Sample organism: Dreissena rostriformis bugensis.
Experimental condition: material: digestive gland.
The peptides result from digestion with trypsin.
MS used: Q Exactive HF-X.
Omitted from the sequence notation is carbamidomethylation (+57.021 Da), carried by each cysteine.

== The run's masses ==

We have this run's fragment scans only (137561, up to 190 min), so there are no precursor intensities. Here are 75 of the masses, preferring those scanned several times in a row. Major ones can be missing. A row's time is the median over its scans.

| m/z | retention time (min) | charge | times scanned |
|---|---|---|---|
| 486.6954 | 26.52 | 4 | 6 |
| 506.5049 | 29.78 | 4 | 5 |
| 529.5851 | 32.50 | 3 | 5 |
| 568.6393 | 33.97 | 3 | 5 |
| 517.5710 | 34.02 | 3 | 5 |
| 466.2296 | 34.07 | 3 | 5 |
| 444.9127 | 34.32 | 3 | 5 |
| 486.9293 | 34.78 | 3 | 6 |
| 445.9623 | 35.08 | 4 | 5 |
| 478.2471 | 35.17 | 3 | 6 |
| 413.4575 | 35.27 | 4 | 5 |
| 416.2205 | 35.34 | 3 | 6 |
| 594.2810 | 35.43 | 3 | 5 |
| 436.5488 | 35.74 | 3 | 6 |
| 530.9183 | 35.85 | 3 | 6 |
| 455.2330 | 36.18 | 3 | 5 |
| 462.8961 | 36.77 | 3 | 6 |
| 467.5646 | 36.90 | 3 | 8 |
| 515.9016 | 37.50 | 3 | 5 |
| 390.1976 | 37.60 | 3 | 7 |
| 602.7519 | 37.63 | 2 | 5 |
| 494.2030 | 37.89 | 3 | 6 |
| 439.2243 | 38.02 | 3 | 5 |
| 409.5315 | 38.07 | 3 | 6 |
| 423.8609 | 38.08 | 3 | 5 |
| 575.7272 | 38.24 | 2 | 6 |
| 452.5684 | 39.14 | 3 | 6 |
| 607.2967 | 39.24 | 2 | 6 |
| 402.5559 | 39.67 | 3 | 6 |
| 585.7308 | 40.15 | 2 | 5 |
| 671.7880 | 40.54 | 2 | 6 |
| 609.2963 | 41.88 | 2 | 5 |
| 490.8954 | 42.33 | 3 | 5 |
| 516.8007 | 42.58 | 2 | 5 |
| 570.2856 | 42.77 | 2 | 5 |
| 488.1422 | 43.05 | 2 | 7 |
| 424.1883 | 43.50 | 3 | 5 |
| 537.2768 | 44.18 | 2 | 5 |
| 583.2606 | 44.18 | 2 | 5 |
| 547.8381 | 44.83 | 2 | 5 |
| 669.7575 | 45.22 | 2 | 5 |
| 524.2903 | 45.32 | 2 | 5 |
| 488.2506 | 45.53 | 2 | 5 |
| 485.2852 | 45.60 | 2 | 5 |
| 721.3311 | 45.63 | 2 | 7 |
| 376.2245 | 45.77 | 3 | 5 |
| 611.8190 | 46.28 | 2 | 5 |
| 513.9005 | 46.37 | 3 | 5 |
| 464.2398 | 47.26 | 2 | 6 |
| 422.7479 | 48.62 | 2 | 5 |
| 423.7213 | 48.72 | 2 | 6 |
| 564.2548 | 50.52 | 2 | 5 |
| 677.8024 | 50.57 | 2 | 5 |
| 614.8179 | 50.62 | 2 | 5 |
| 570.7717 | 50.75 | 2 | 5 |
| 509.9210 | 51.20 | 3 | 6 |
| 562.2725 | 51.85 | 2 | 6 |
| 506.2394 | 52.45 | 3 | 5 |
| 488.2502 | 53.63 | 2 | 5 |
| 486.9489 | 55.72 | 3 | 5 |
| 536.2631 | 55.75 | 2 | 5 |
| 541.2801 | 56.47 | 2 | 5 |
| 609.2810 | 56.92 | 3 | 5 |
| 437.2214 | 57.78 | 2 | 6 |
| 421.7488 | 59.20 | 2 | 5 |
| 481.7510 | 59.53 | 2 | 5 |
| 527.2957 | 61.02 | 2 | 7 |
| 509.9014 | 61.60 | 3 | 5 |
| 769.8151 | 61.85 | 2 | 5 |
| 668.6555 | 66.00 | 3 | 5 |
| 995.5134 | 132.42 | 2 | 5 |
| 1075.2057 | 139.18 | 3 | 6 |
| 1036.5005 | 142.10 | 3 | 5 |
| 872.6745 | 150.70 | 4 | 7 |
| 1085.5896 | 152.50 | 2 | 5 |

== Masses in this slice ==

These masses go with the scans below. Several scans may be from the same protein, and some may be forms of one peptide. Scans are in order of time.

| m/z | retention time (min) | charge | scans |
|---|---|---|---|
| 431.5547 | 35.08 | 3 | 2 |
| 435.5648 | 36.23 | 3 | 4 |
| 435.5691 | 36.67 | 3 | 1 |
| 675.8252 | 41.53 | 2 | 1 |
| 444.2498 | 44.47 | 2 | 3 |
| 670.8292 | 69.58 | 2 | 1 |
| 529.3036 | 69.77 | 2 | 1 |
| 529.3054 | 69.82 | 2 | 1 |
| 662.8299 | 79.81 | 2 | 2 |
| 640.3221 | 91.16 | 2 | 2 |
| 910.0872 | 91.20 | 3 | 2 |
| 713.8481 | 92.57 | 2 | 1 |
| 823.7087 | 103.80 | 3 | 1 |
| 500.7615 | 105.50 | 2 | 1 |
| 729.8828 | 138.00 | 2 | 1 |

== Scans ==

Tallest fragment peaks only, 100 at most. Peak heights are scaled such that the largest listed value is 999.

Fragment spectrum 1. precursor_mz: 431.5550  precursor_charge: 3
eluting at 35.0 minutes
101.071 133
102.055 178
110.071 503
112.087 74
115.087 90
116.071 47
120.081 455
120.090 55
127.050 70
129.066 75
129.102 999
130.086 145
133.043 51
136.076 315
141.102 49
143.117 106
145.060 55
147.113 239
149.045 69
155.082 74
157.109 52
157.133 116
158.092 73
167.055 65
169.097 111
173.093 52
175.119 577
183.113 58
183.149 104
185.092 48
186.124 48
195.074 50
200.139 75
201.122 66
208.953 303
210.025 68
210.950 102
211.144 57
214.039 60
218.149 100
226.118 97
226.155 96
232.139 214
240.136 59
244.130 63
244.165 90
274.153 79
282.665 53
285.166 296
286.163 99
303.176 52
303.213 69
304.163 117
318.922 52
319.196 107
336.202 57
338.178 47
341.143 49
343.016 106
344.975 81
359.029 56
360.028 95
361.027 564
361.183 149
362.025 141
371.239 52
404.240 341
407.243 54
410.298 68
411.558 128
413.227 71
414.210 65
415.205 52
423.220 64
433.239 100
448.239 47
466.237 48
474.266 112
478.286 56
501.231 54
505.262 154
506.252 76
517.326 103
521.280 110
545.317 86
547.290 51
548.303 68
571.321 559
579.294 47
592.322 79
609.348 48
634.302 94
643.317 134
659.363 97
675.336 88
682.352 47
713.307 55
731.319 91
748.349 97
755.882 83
Leading candidate: RQFINEGETAK
Estimated confidence: probable
Source protein: Ig-like domain-containing protein (DPMN_189468, A0A9D4DS04, Dreissena polymorpha)
Assignments:
m/z 101.071: immonium Q
m/z 102.055: immonium E
m/z 112.087: immonium R-NH3
m/z 120.081: immonium F
m/z 129.102: y1-H2O
m/z 130.086: y1-NH3
m/z 147.113: y1
m/z 200.139: y2-H2O
m/z 201.122: y2-NH3
m/z 218.149: y2
m/z 244.130: y5-H2O²⁺
m/z 285.166: b2
m/z 319.196: y3
m/z 404.240: a3
m/z 414.210: b7-H2O²⁺
m/z 415.205: b3-NH3
m/z 423.220: b7²⁺
m/z 448.239: y4
m/z 505.262: y5
m/z 517.326: a4
m/z 545.317: b4
m/z 634.302: y6
m/z 659.363: b5
m/z 731.319: y7-NH3
m/z 748.349: y7

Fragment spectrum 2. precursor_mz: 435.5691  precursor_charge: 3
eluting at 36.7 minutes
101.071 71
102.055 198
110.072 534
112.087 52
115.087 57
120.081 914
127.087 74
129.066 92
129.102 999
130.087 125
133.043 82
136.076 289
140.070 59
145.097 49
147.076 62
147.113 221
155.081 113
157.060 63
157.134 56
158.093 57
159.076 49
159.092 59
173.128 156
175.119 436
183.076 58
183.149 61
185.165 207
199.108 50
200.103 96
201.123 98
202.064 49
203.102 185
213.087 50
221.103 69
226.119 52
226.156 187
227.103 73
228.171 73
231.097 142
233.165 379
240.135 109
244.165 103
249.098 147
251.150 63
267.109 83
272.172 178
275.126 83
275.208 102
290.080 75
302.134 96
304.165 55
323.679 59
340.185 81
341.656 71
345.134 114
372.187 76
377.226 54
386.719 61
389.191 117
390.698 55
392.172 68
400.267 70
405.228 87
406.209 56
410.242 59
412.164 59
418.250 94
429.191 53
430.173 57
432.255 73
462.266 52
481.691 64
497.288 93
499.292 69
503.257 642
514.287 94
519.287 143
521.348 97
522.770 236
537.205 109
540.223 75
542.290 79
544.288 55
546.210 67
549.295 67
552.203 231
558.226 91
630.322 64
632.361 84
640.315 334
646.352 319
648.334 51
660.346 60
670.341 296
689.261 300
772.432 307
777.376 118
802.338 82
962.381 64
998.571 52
Leading candidate: FLGPIHHPSSGR
Estimated confidence: probable
Source protein: RRM domain-containing protein (DPMN_082958, A0A9D4BJC0, Dreissena polymorpha)
Assignments:
m/z 110.072: immonium H
m/z 112.087: immonium R-NH3
m/z 120.081: immonium F
m/z 158.093: y1-NH3
m/z 175.119: y1
m/z 233.165: a2
m/z 389.191: y7²⁺
m/z 405.228: internal GPIH
m/z 406.209: y4
m/z 503.257: y5
m/z 522.770: y10²⁺
m/z 640.315: y6
m/z 777.376: y7
Further peaks fit a co-eluting peptide: IVECIHCGCR (3+), giving y3 392.172, y4 552.203, y5 689.261, y7 962.381

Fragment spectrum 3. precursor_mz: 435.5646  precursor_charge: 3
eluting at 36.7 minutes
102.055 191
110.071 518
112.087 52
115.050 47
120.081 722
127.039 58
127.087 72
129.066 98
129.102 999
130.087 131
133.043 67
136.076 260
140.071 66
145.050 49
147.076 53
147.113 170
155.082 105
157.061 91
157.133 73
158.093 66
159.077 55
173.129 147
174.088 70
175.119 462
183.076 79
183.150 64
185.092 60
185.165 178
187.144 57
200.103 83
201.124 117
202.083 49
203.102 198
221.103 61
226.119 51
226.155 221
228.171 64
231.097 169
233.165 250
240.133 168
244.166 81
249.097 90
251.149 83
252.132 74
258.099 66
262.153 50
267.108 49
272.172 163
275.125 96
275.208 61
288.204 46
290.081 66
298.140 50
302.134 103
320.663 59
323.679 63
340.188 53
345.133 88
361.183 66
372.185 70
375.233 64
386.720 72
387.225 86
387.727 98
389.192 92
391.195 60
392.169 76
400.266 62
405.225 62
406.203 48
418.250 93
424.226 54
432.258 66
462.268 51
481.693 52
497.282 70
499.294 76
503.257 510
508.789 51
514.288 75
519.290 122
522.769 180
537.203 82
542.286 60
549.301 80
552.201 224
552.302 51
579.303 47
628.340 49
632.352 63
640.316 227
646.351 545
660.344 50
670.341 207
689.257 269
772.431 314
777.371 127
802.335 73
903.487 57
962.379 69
The same precursor as scan 2 and at about the same time. Recurring here: that scan's y1, y4, y5, y6, y7, y7²⁺ and y10²⁺.
Leading candidate: FLGPIHHPSSGR
Estimated confidence: confident
Source protein: RRM domain-containing protein (DPMN_082958, A0A9D4BJC0, Dreissena polymorpha)
Assignments:
m/z 110.071: immonium H
m/z 112.087: immonium R-NH3
m/z 120.081: immonium F
m/z 158.093: y1-NH3
m/z 175.119: y1
m/z 233.165: a2
m/z 252.132: y5²⁺
m/z 320.663: y6²⁺
m/z 389.192: y7²⁺
m/z 405.225: internal GPIH
m/z 406.203: y4
m/z 503.257: y5
m/z 522.769: y10²⁺
m/z 579.303: y11²⁺
m/z 640.316: y6
m/z 777.371: y7
Further peaks fit a co-eluting peptide: IVECIHCGCR (3+), giving y3 392.169, y4 552.201, y5 689.257, y7 962.379

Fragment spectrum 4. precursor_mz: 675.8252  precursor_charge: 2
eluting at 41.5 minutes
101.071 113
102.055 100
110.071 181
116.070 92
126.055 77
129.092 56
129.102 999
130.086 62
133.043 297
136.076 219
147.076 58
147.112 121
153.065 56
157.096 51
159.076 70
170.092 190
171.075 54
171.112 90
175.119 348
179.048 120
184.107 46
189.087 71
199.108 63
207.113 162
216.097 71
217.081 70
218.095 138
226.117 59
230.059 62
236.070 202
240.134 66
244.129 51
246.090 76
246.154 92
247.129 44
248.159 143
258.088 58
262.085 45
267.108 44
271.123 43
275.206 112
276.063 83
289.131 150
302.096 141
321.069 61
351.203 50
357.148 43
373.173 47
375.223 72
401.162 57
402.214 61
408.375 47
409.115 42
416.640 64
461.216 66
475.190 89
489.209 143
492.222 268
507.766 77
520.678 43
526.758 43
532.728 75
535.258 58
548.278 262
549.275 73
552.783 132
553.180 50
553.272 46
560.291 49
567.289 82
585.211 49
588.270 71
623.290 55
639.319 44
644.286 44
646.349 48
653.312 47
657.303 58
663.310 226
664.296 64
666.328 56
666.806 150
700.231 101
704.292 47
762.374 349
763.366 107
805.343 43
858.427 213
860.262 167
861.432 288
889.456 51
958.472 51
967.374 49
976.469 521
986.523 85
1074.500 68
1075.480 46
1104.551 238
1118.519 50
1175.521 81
Leading candidate: NMKDVVDSSAQR selected as M+1
Estimated confidence: confident
Source protein: Uncharacterized protein (DPMN_148529, A0A9D4FBW9, Dreissena polymorpha)
Assignments:
m/z 101.071: immonium Q
m/z 175.119: y1
m/z 218.095: a2
m/z 246.090: b2
m/z 373.173: y7-NH3²⁺
m/z 461.216: a4
m/z 489.209: b4
m/z 548.278: y5
m/z 552.783: y10²⁺
m/z 588.270: b5
m/z 663.310: y6
m/z 666.328: prec-H2O²⁺
m/z 666.806: prec-NH3²⁺
m/z 762.374: y7
m/z 861.432: y8
m/z 958.472: y9-H2O
m/z 976.469: y9
m/z 1104.551: y10
m/z 1175.521: b11

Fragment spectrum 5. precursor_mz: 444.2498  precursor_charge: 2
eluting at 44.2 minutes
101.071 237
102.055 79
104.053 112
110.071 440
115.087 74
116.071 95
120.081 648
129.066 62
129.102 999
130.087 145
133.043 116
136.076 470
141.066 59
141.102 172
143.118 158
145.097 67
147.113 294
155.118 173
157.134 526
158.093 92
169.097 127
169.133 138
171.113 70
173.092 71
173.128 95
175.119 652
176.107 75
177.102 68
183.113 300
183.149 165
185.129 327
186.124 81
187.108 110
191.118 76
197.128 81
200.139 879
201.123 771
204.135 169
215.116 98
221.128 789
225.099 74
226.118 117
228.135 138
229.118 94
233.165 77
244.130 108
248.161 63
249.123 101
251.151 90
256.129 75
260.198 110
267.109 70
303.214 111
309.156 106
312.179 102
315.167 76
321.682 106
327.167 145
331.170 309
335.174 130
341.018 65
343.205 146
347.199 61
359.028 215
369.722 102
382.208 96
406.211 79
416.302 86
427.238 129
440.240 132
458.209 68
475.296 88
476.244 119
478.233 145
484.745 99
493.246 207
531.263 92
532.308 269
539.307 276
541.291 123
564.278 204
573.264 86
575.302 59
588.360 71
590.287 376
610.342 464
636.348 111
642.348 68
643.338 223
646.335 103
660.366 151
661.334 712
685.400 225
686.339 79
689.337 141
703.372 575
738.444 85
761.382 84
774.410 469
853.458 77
Leading candidate: IALNETAR
Estimated confidence: confident
Source protein: 26S proteasome non-ATPase regulatory subunit 8 (DPMN_094849, A0A9D4R311, Dreissena polymorpha)
Assignments:
m/z 102.055: immonium E
m/z 157.134: a2
m/z 158.093: y1-NH3
m/z 175.119: y1
m/z 185.129: b2
m/z 347.199: y3
m/z 476.244: y4
m/z 541.291: b5
m/z 573.264: y5-NH3
m/z 590.287: y5
m/z 642.348: b6
m/z 686.339: y6-NH3
m/z 703.372: y6
m/z 774.410: y7

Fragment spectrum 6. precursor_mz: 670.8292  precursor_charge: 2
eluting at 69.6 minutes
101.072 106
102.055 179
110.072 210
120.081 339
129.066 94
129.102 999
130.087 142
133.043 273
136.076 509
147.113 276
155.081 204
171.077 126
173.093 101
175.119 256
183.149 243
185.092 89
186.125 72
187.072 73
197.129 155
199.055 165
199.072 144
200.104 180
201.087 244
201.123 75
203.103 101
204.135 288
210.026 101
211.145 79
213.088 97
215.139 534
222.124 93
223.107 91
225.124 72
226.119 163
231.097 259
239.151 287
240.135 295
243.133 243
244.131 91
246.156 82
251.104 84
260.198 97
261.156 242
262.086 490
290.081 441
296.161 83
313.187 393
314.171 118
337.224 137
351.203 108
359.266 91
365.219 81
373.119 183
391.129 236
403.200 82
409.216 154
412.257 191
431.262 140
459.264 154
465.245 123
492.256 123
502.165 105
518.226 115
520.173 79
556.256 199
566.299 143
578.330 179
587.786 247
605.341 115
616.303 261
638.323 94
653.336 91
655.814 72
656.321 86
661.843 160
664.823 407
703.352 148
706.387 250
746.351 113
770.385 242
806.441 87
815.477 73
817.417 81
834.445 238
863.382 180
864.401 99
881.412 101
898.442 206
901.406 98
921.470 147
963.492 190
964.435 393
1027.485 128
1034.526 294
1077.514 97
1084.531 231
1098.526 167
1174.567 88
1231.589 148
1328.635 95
Leading candidate: ELAEQTIM(+15.99)YAR
Estimated confidence: confident
Source protein: 26S proteasome non-ATPase regulatory subunit 8 (DPMN_094849, A0A9D4R311, Dreissena polymorpha)
Assignments:
m/z 101.072: immonium Q
m/z 102.055: a1
m/z 136.076: immonium Y
m/z 175.119: y1
m/z 215.139: a2
m/z 225.124: b2-H2O
m/z 243.133: b2
m/z 246.156: y2
m/z 296.161: b3-H2O
m/z 314.171: b3
m/z 409.216: y3
m/z 492.256: y4-CH4SO
m/z 556.256: y4
m/z 605.341: y5-CH4SO
m/z 706.387: y6-CH4SO
m/z 770.385: y6
m/z 834.445: y7-CH4SO
m/z 881.412: y7-NH3
m/z 898.442: y7
m/z 963.492: y8-CH4SO
m/z 1027.485: y8
m/z 1034.526: y9-CH4SO
m/z 1098.526: y9
Further peaks fit a co-eluting peptide: CETEYPGPITCHTNFGK (3+), giving y1 147.113, y2 204.135, b2 290.081, y3 351.203, b3 391.129, y4 465.245, b4 520.173, y6 703.352, y7 863.382, y8 964.435, y9 1077.514, y10 1174.567, y11 1231.589, y12 1328.635

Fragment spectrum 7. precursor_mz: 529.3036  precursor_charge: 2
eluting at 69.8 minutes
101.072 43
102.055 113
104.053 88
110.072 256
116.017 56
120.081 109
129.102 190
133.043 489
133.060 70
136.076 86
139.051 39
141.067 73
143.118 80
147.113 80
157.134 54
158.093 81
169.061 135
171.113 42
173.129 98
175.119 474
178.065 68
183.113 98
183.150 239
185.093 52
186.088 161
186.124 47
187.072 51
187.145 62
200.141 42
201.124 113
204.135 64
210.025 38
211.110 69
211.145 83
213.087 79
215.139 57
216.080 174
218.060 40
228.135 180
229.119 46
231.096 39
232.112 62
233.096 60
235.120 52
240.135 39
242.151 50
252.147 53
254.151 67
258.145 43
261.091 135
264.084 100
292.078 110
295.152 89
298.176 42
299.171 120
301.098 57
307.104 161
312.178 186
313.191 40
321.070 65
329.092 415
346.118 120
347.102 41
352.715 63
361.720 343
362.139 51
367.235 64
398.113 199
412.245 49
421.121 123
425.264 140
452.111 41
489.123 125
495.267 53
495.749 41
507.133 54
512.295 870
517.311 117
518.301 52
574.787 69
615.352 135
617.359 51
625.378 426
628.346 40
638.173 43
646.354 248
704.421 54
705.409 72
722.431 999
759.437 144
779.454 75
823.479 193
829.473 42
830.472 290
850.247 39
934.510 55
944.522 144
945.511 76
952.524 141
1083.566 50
Leading candidate: INALEQTLR
Estimated confidence: confident
Source protein: Uncharacterized protein (DPMN_148529, A0A9D4FBW9, Dreissena polymorpha)
Assignments:
m/z 101.072: immonium Q
m/z 102.055: immonium E
m/z 158.093: y1-NH3
m/z 175.119: y1
m/z 200.141: a2
m/z 211.110: b2-NH3
m/z 228.135: b2
m/z 299.171: b3
m/z 517.311: y4
m/z 628.346: y5-H2O
m/z 646.354: y5
m/z 759.437: y6
m/z 830.472: y7
m/z 944.522: y8

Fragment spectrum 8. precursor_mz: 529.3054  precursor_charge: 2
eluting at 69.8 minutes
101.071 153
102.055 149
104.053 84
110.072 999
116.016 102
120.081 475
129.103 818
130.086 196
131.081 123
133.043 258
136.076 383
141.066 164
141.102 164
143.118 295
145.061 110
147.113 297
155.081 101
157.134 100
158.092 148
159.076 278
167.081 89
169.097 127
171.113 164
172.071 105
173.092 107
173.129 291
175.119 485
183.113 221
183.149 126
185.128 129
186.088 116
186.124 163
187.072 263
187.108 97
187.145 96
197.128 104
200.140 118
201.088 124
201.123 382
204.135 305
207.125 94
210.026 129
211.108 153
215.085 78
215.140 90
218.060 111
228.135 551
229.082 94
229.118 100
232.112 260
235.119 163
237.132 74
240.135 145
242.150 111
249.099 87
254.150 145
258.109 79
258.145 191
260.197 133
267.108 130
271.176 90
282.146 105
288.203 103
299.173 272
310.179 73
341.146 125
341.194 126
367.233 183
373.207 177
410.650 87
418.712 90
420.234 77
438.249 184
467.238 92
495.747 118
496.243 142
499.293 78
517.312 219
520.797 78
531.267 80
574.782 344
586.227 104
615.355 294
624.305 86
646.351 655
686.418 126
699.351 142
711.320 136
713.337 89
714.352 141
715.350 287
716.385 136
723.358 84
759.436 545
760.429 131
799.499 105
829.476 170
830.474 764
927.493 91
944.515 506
The same precursor as scan 7 and at about the same time. Recurring here: scan 7's b2, b3, y1, y4, y5, y6, y7 and y8.
Leading candidate: INALEQTLR
Estimated confidence: confident
Source protein: Uncharacterized protein (DPMN_148529, A0A9D4FBW9, Dreissena polymorpha)
Assignments:
m/z 101.071: immonium Q
m/z 102.055: immonium E
m/z 158.092: y1-NH3
m/z 175.119: y1
m/z 200.140: a2
m/z 211.108: b2-NH3
m/z 228.135: b2
m/z 271.176: a3
m/z 282.146: b3-NH3
m/z 288.203: y2
m/z 299.173: b3
m/z 499.293: y4-H2O
m/z 517.312: y4
m/z 520.797: prec-NH3²⁺
m/z 646.351: y5
m/z 759.436: y6
m/z 830.474: y7
m/z 927.493: y8-NH3
m/z 944.515: y8

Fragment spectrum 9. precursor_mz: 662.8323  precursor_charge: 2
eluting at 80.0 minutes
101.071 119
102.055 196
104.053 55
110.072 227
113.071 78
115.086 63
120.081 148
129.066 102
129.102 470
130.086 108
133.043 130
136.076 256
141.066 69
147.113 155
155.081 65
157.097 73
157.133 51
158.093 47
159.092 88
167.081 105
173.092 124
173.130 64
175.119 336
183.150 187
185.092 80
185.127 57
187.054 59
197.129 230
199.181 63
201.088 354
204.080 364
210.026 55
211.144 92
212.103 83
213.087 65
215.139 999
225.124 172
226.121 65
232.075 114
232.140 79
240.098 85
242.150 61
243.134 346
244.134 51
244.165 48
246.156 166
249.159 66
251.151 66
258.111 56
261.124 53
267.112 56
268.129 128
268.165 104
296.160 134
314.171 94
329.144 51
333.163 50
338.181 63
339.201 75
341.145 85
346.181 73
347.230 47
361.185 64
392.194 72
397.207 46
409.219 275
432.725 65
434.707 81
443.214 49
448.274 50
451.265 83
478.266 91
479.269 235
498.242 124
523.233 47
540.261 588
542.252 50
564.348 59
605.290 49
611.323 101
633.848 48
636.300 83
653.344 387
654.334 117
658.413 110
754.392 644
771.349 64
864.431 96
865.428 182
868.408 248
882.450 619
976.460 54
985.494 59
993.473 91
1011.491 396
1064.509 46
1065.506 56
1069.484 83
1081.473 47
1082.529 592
Relative to scan 6, this peptide measures about 15.99 Da lighter. The peaks in common include scan 6's b2, b3, y1, y2 and y3. Shifted by that mass: scan 6's y4 to 540.261, y6 to 754.392, y7 to 882.450, y8 to 1011.491, y9 to 1082.529.
Leading candidate: ELAEQTIMYAR
Estimated confidence: confident
Source protein: 26S proteasome non-ATPase regulatory subunit 8 (DPMN_094849, A0A9D4R311, Dreissena polymorpha)
Assignments:
m/z 101.071: immonium Q
m/z 102.055: a1
m/z 104.053: immonium M
m/z 136.076: immonium Y
m/z 157.133: internal LA-CO
m/z 158.093: y1-NH3
m/z 173.092: internal AE-CO
m/z 175.119: y1
m/z 185.127: internal LA
m/z 201.088: internal AE
m/z 215.139: a2
m/z 225.124: b2-H2O
m/z 240.098: internal EQ-H2O
m/z 243.134: b2
m/z 246.156: y2
m/z 258.111: internal EQ
m/z 296.160: b3-H2O
m/z 314.171: b3
m/z 329.144: internal AEQ
m/z 346.181: internal TIM
m/z 392.194: y3-NH3
m/z 409.219: y3
m/z 432.725: y7-H2O²⁺
m/z 443.214: b4
m/z 523.233: y4-NH3
m/z 540.261: y4
m/z 653.344: y5
m/z 754.392: y6
m/z 865.428: y7-NH3
m/z 882.450: y7
m/z 993.473: y8-H2O
m/z 1011.491: y8
m/z 1065.506: y9-NH3
m/z 1082.529: y9

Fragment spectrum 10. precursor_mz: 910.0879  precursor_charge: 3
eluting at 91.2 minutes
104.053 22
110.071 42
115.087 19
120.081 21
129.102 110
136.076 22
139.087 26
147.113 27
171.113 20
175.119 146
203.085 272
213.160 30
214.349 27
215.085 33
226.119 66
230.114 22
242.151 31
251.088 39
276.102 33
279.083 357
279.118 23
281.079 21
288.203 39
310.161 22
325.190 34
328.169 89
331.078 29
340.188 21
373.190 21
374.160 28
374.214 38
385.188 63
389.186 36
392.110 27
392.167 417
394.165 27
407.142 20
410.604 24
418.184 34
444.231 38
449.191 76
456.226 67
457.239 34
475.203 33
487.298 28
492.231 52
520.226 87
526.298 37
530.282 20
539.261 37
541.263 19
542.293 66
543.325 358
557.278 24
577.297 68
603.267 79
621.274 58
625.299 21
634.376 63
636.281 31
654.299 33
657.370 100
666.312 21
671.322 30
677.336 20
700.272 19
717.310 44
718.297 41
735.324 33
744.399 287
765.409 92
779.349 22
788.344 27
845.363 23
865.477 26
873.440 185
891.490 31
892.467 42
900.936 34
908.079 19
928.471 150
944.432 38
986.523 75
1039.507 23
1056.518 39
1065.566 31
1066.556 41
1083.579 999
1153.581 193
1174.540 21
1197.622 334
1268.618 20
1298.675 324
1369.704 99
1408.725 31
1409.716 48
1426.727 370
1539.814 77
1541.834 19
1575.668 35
Leading candidate: MKEFGDHVTEGQTDPQYMFLAQR
Estimated confidence: confident
Source protein: Uncharacterized protein (DPMN_099614, A0A9D4LE84, Dreissena polymorpha)
Assignments:
m/z 104.053: immonium M
m/z 110.071: immonium H
m/z 120.081: immonium F
m/z 136.076: immonium Y
m/z 175.119: y1
m/z 374.214: y3
m/z 389.186: b3
m/z 456.226: y7-NH3²⁺
m/z 487.298: y4
m/z 577.297: y9²⁺
m/z 634.376: y5
m/z 765.409: y6
m/z 788.344: b14²⁺
m/z 845.363: b7
m/z 928.471: y7
m/z 944.432: b8
m/z 1039.507: y8-NH3
m/z 1056.518: y8
m/z 1153.581: y9
m/z 1268.618: y10
m/z 1575.668: b14
Further peaks fit a co-eluting peptide: M(+15.99)MLGATNPLESNPGTIR (2+), giving b2 279.083, y2 288.203, b3 392.167, b4 449.191, b5 520.226, y5 543.325, b6 621.274, y6 657.370, y7 744.399, y8 873.440, y9 986.523, y10 1083.579, y11 1197.622, y12 1298.675, y13 1369.704, y14 1426.727, y15 1539.814

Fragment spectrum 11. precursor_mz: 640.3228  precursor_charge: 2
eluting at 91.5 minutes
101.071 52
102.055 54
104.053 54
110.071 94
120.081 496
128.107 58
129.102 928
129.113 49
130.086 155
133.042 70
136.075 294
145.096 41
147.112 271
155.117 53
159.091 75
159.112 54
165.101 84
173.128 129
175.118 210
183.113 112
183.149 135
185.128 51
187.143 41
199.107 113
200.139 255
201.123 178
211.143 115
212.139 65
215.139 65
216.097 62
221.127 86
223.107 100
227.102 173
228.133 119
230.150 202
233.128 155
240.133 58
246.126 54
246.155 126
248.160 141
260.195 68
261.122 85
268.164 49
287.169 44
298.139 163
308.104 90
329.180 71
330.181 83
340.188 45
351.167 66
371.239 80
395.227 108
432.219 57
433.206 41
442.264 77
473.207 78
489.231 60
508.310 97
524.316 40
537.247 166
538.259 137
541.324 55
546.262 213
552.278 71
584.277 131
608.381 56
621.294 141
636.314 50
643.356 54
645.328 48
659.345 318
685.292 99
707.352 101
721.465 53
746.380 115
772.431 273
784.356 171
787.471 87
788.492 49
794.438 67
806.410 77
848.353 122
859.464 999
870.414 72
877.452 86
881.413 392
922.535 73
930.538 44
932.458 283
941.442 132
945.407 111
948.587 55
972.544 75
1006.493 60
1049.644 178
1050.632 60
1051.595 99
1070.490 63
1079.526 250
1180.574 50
Leading candidate: VTFCLLNQER
Estimated confidence: probable
Source protein: Uncharacterized protein (DPMN_148529, A0A9D4FBW9, Dreissena polymorpha)
Assignments:
m/z 101.071: immonium Q
m/z 102.055: immonium E
m/z 120.081: immonium F
m/z 129.113: immonium R
m/z 133.042: immonium C(cam)
m/z 173.128: a2
m/z 175.118: y1
m/z 183.113: b2-H2O
m/z 201.123: b2
m/z 432.219: y3
m/z 546.262: y4
m/z 659.345: y5
m/z 772.431: y6
m/z 932.458: y7
m/z 1079.526: y8
m/z 1180.574: y9
Further peaks fit a co-eluting peptide: ITRPLYDIPYM(+15.99)YEAR (3+), giving b2 215.139, y2 246.155, b3 371.239, y4 538.259, y5 685.292, y6 848.353, b7 859.464, y7 945.407, b8 972.544

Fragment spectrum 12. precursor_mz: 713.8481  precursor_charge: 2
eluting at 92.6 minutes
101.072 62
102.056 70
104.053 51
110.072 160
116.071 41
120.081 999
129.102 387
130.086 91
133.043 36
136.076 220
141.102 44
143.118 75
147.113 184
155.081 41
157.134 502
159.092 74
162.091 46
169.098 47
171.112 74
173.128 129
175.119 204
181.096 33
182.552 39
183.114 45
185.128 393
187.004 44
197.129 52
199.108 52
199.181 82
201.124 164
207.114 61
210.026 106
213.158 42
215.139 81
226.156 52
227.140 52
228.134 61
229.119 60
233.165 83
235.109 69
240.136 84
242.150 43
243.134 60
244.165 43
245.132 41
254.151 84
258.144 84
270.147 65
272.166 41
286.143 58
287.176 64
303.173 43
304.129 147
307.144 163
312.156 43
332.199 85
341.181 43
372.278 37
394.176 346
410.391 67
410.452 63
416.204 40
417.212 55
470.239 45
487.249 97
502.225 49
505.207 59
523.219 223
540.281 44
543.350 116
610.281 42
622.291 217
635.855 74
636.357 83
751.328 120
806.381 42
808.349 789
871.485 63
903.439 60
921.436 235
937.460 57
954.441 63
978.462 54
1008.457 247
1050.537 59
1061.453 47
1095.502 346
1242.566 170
Leading candidate: ALFSSIGEVESCK
Estimated confidence: confident
Source protein: RRM domain-containing protein (DPMN_082958, A0A9D4BJC0, Dreissena polymorpha)
Assignments:
m/z 102.056: immonium E
m/z 120.081: immonium F
m/z 129.102: y1-H2O
m/z 130.086: y1-NH3
m/z 133.043: immonium C(cam)
m/z 143.118: internal IG-CO
m/z 147.113: y1
m/z 157.134: a2
m/z 171.112: internal IG
m/z 173.128: internal SI-CO
m/z 183.114: internal SI-H2O
m/z 185.128: b2
m/z 201.124: internal SI
m/z 207.114: internal FS-CO
m/z 229.119: internal EV
m/z 235.109: internal FS
m/z 240.136: internal SIG-H2O
m/z 258.144: internal SIG
m/z 307.144: y2
m/z 332.199: b3
m/z 394.176: y3
m/z 505.207: y4-H2O
m/z 523.219: y4
m/z 622.291: y5
m/z 751.328: y6
m/z 808.349: y7
m/z 921.436: y8
m/z 1008.457: y9
m/z 1095.502: y10
m/z 1242.566: y11

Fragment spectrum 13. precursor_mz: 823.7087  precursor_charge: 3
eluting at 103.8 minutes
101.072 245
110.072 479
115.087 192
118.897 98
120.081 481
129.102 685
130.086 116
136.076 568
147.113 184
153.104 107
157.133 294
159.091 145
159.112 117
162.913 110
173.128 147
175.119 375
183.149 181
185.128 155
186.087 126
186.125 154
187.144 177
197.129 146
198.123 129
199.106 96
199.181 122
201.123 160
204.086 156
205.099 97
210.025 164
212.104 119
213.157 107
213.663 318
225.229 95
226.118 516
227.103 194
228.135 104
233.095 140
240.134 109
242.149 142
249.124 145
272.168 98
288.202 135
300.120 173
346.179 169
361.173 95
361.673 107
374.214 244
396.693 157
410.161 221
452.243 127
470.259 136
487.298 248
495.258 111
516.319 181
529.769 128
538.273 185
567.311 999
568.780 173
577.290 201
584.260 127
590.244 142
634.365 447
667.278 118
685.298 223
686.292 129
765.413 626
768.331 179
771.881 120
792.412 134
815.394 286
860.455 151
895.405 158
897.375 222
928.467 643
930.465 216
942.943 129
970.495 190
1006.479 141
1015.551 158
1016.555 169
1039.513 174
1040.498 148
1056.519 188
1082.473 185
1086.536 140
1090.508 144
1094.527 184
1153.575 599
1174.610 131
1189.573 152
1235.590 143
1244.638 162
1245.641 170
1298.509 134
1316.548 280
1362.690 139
Against scan 10, this peptide measures about 259.14 Da lighter. Recurring here: scan 10's y3, y4, y5, y6, y7, y8, y9 and y9²⁺. Moved by the same mass: that scan's b8 to 685.298 (b6 here), b14 to 1316.548 (b12 here).
Leading candidate: EFGDHVTEGQTDPQYMFLAQR
Estimated confidence: probable
Source protein: Uncharacterized protein (DPMN_099614, A0A9D4LE84, Dreissena polymorpha)
Assignments:
m/z 101.072: immonium Q
m/z 110.072: immonium H
m/z 120.081: immonium F
m/z 136.076: immonium Y
m/z 175.119: y1
m/z 249.124: a2
m/z 374.214: y3
m/z 487.298: y4
m/z 568.780: y9-NH3²⁺
m/z 577.290: y9²⁺
m/z 634.365: y5
m/z 667.278: b6-H2O
m/z 685.298: b6
m/z 765.413: y6
m/z 768.331: b7-H2O
m/z 897.375: b8-H2O
m/z 928.467: y7
m/z 1039.513: y8-NH3
m/z 1056.519: y8
m/z 1082.473: b10-H2O
m/z 1153.575: y9
m/z 1298.509: b12-H2O
m/z 1316.548: b12

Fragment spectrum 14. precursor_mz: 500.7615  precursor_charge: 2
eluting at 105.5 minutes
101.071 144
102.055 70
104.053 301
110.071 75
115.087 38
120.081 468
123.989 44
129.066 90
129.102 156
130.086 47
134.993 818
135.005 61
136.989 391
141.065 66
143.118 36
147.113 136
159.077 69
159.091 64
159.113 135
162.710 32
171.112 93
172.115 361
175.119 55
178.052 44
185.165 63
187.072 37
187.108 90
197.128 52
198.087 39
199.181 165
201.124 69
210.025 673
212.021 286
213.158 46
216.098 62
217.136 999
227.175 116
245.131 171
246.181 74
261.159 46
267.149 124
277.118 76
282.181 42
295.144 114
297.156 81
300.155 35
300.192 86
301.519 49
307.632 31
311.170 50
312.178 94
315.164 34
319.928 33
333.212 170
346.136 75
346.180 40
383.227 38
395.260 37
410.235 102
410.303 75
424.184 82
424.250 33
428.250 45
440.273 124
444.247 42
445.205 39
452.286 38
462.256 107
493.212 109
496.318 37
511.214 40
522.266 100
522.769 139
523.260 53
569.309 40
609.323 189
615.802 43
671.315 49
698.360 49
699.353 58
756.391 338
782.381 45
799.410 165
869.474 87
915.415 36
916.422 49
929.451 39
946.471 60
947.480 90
Leading candidate: MLFFESVK
Estimated confidence: confident
Source protein: 26S proteasome non-ATPase regulatory subunit 8 (DPMN_094849, A0A9D4R311, Dreissena polymorpha)
Assignments:
m/z 102.055: immonium E
m/z 104.053: immonium M
m/z 120.081: immonium F
m/z 129.102: y1-H2O
m/z 130.086: y1-NH3
m/z 147.113: y1
m/z 217.136: a2
m/z 245.131: b2
m/z 246.181: y2
m/z 333.212: y3
m/z 424.184: internal FFE
m/z 444.247: y4-H2O
m/z 462.256: y4
m/z 511.214: internal FFES
m/z 609.323: y5
m/z 756.391: y6
m/z 869.474: y7

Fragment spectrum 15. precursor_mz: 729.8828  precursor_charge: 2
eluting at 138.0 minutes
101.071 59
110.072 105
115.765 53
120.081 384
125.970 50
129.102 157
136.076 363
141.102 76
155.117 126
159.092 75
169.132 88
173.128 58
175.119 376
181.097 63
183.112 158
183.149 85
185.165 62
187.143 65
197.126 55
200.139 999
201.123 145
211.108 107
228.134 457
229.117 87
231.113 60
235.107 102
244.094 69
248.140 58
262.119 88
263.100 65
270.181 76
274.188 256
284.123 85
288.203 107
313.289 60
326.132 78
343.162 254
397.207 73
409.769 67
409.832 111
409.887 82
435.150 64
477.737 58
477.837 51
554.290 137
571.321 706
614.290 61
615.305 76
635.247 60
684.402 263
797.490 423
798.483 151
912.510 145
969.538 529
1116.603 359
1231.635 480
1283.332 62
Leading candidate: NIDFGDLLPAEVR
Estimated confidence: confident
Source protein: Ubiquitin carboxyl-terminal hydrolase 39 (DPMN_026451, A0A9D4REB1, Dreissena polymorpha)
Assignments:
m/z 120.081: immonium F
m/z 175.119: y1
m/z 200.139: a2
m/z 201.123: internal ID-CO
m/z 211.108: b2-NH3
m/z 228.134: b2
m/z 229.117: internal ID
m/z 274.188: y2
m/z 326.132: b3-NH3
m/z 343.162: b3
m/z 397.207: internal PAEV
m/z 435.150: internal DFGD
m/z 554.290: y5-NH3
m/z 571.321: y5
m/z 684.402: y6
m/z 797.490: y7
m/z 912.510: y8
m/z 969.538: y9
m/z 1116.603: y10
m/z 1231.635: y11

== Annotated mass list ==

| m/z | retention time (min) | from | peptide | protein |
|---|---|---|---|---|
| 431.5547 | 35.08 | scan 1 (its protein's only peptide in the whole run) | RQFINEGETAK | Ig-like domain-containing protein (A0A9D4DS04) (rests on one peptide) |
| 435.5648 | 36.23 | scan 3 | FLGPIHHPSSGR | RRM domain-containing protein (A0A9D4BJC0) |
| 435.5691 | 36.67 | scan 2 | FLGPIHHPSSGR | RRM domain-containing protein (A0A9D4BJC0) |
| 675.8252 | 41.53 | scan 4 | NMKDVVDSSAQR selected as M+1 | Uncharacterized protein (A0A9D4FBW9) |
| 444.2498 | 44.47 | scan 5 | IALNETAR | 26S proteasome non-ATPase regulatory subunit 8 (A0A9D4R311) |
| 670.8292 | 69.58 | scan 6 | ELAEQTIM(+15.99)YAR | 26S proteasome non-ATPase regulatory subunit 8 (A0A9D4R311) |
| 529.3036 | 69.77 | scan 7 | INALEQTLR | Uncharacterized protein (A0A9D4FBW9) |
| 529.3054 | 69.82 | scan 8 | INALEQTLR | Uncharacterized protein (A0A9D4FBW9) |
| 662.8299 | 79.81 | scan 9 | ELAEQTIMYAR | 26S proteasome non-ATPase regulatory subunit 8 (A0A9D4R311) |
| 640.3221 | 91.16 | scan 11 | VTFCLLNQER | Uncharacterized protein (A0A9D4FBW9) |
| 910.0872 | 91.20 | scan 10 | MKEFGDHVTEGQTDPQYMFLAQR | Uncharacterized protein (A0A9D4LE84) |
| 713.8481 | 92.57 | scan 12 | ALFSSIGEVESCK | RRM domain-containing protein (A0A9D4BJC0) |
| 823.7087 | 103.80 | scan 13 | EFGDHVTEGQTDPQYMFLAQR | Uncharacterized protein (A0A9D4LE84) |
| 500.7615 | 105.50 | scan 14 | MLFFESVK | 26S proteasome non-ATPase regulatory subunit 8 (A0A9D4R311) |
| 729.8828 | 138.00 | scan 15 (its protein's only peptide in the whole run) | NIDFGDLLPAEVR | Ubiquitin carboxyl-terminal hydrolase 39 (A0A9D4REB1) (rests on one peptide) |

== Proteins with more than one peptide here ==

- Scans 2, 3 and 12: 2 peptides of RRM domain-containing protein (DPMN_082958, A0A9D4BJC0, Dreissena polymorpha). These scans cover residues 72-84 and 252-263 of its 379 residues.
- Scans 4, 7, 8 and 11: 3 peptides of Uncharacterized protein (DPMN_148529, A0A9D4FBW9, Dreissena polymorpha). These scans cover residues 196-216 and 318-327 of its 404 residues.
- Scans 5, 6, 9 and 14: 3 peptides of 26S proteasome non-ATPase regulatory subunit 8 (DPMN_094849, A0A9D4R311, Dreissena polymorpha). These scans cover residues 198-213 and 249-259 of its 265 residues.
- Scans 10 and 13: 2 peptides of Uncharacterized protein (DPMN_099614, A0A9D4LE84, Dreissena polymorpha). These scans cover residues 1-23 of its 81 residues.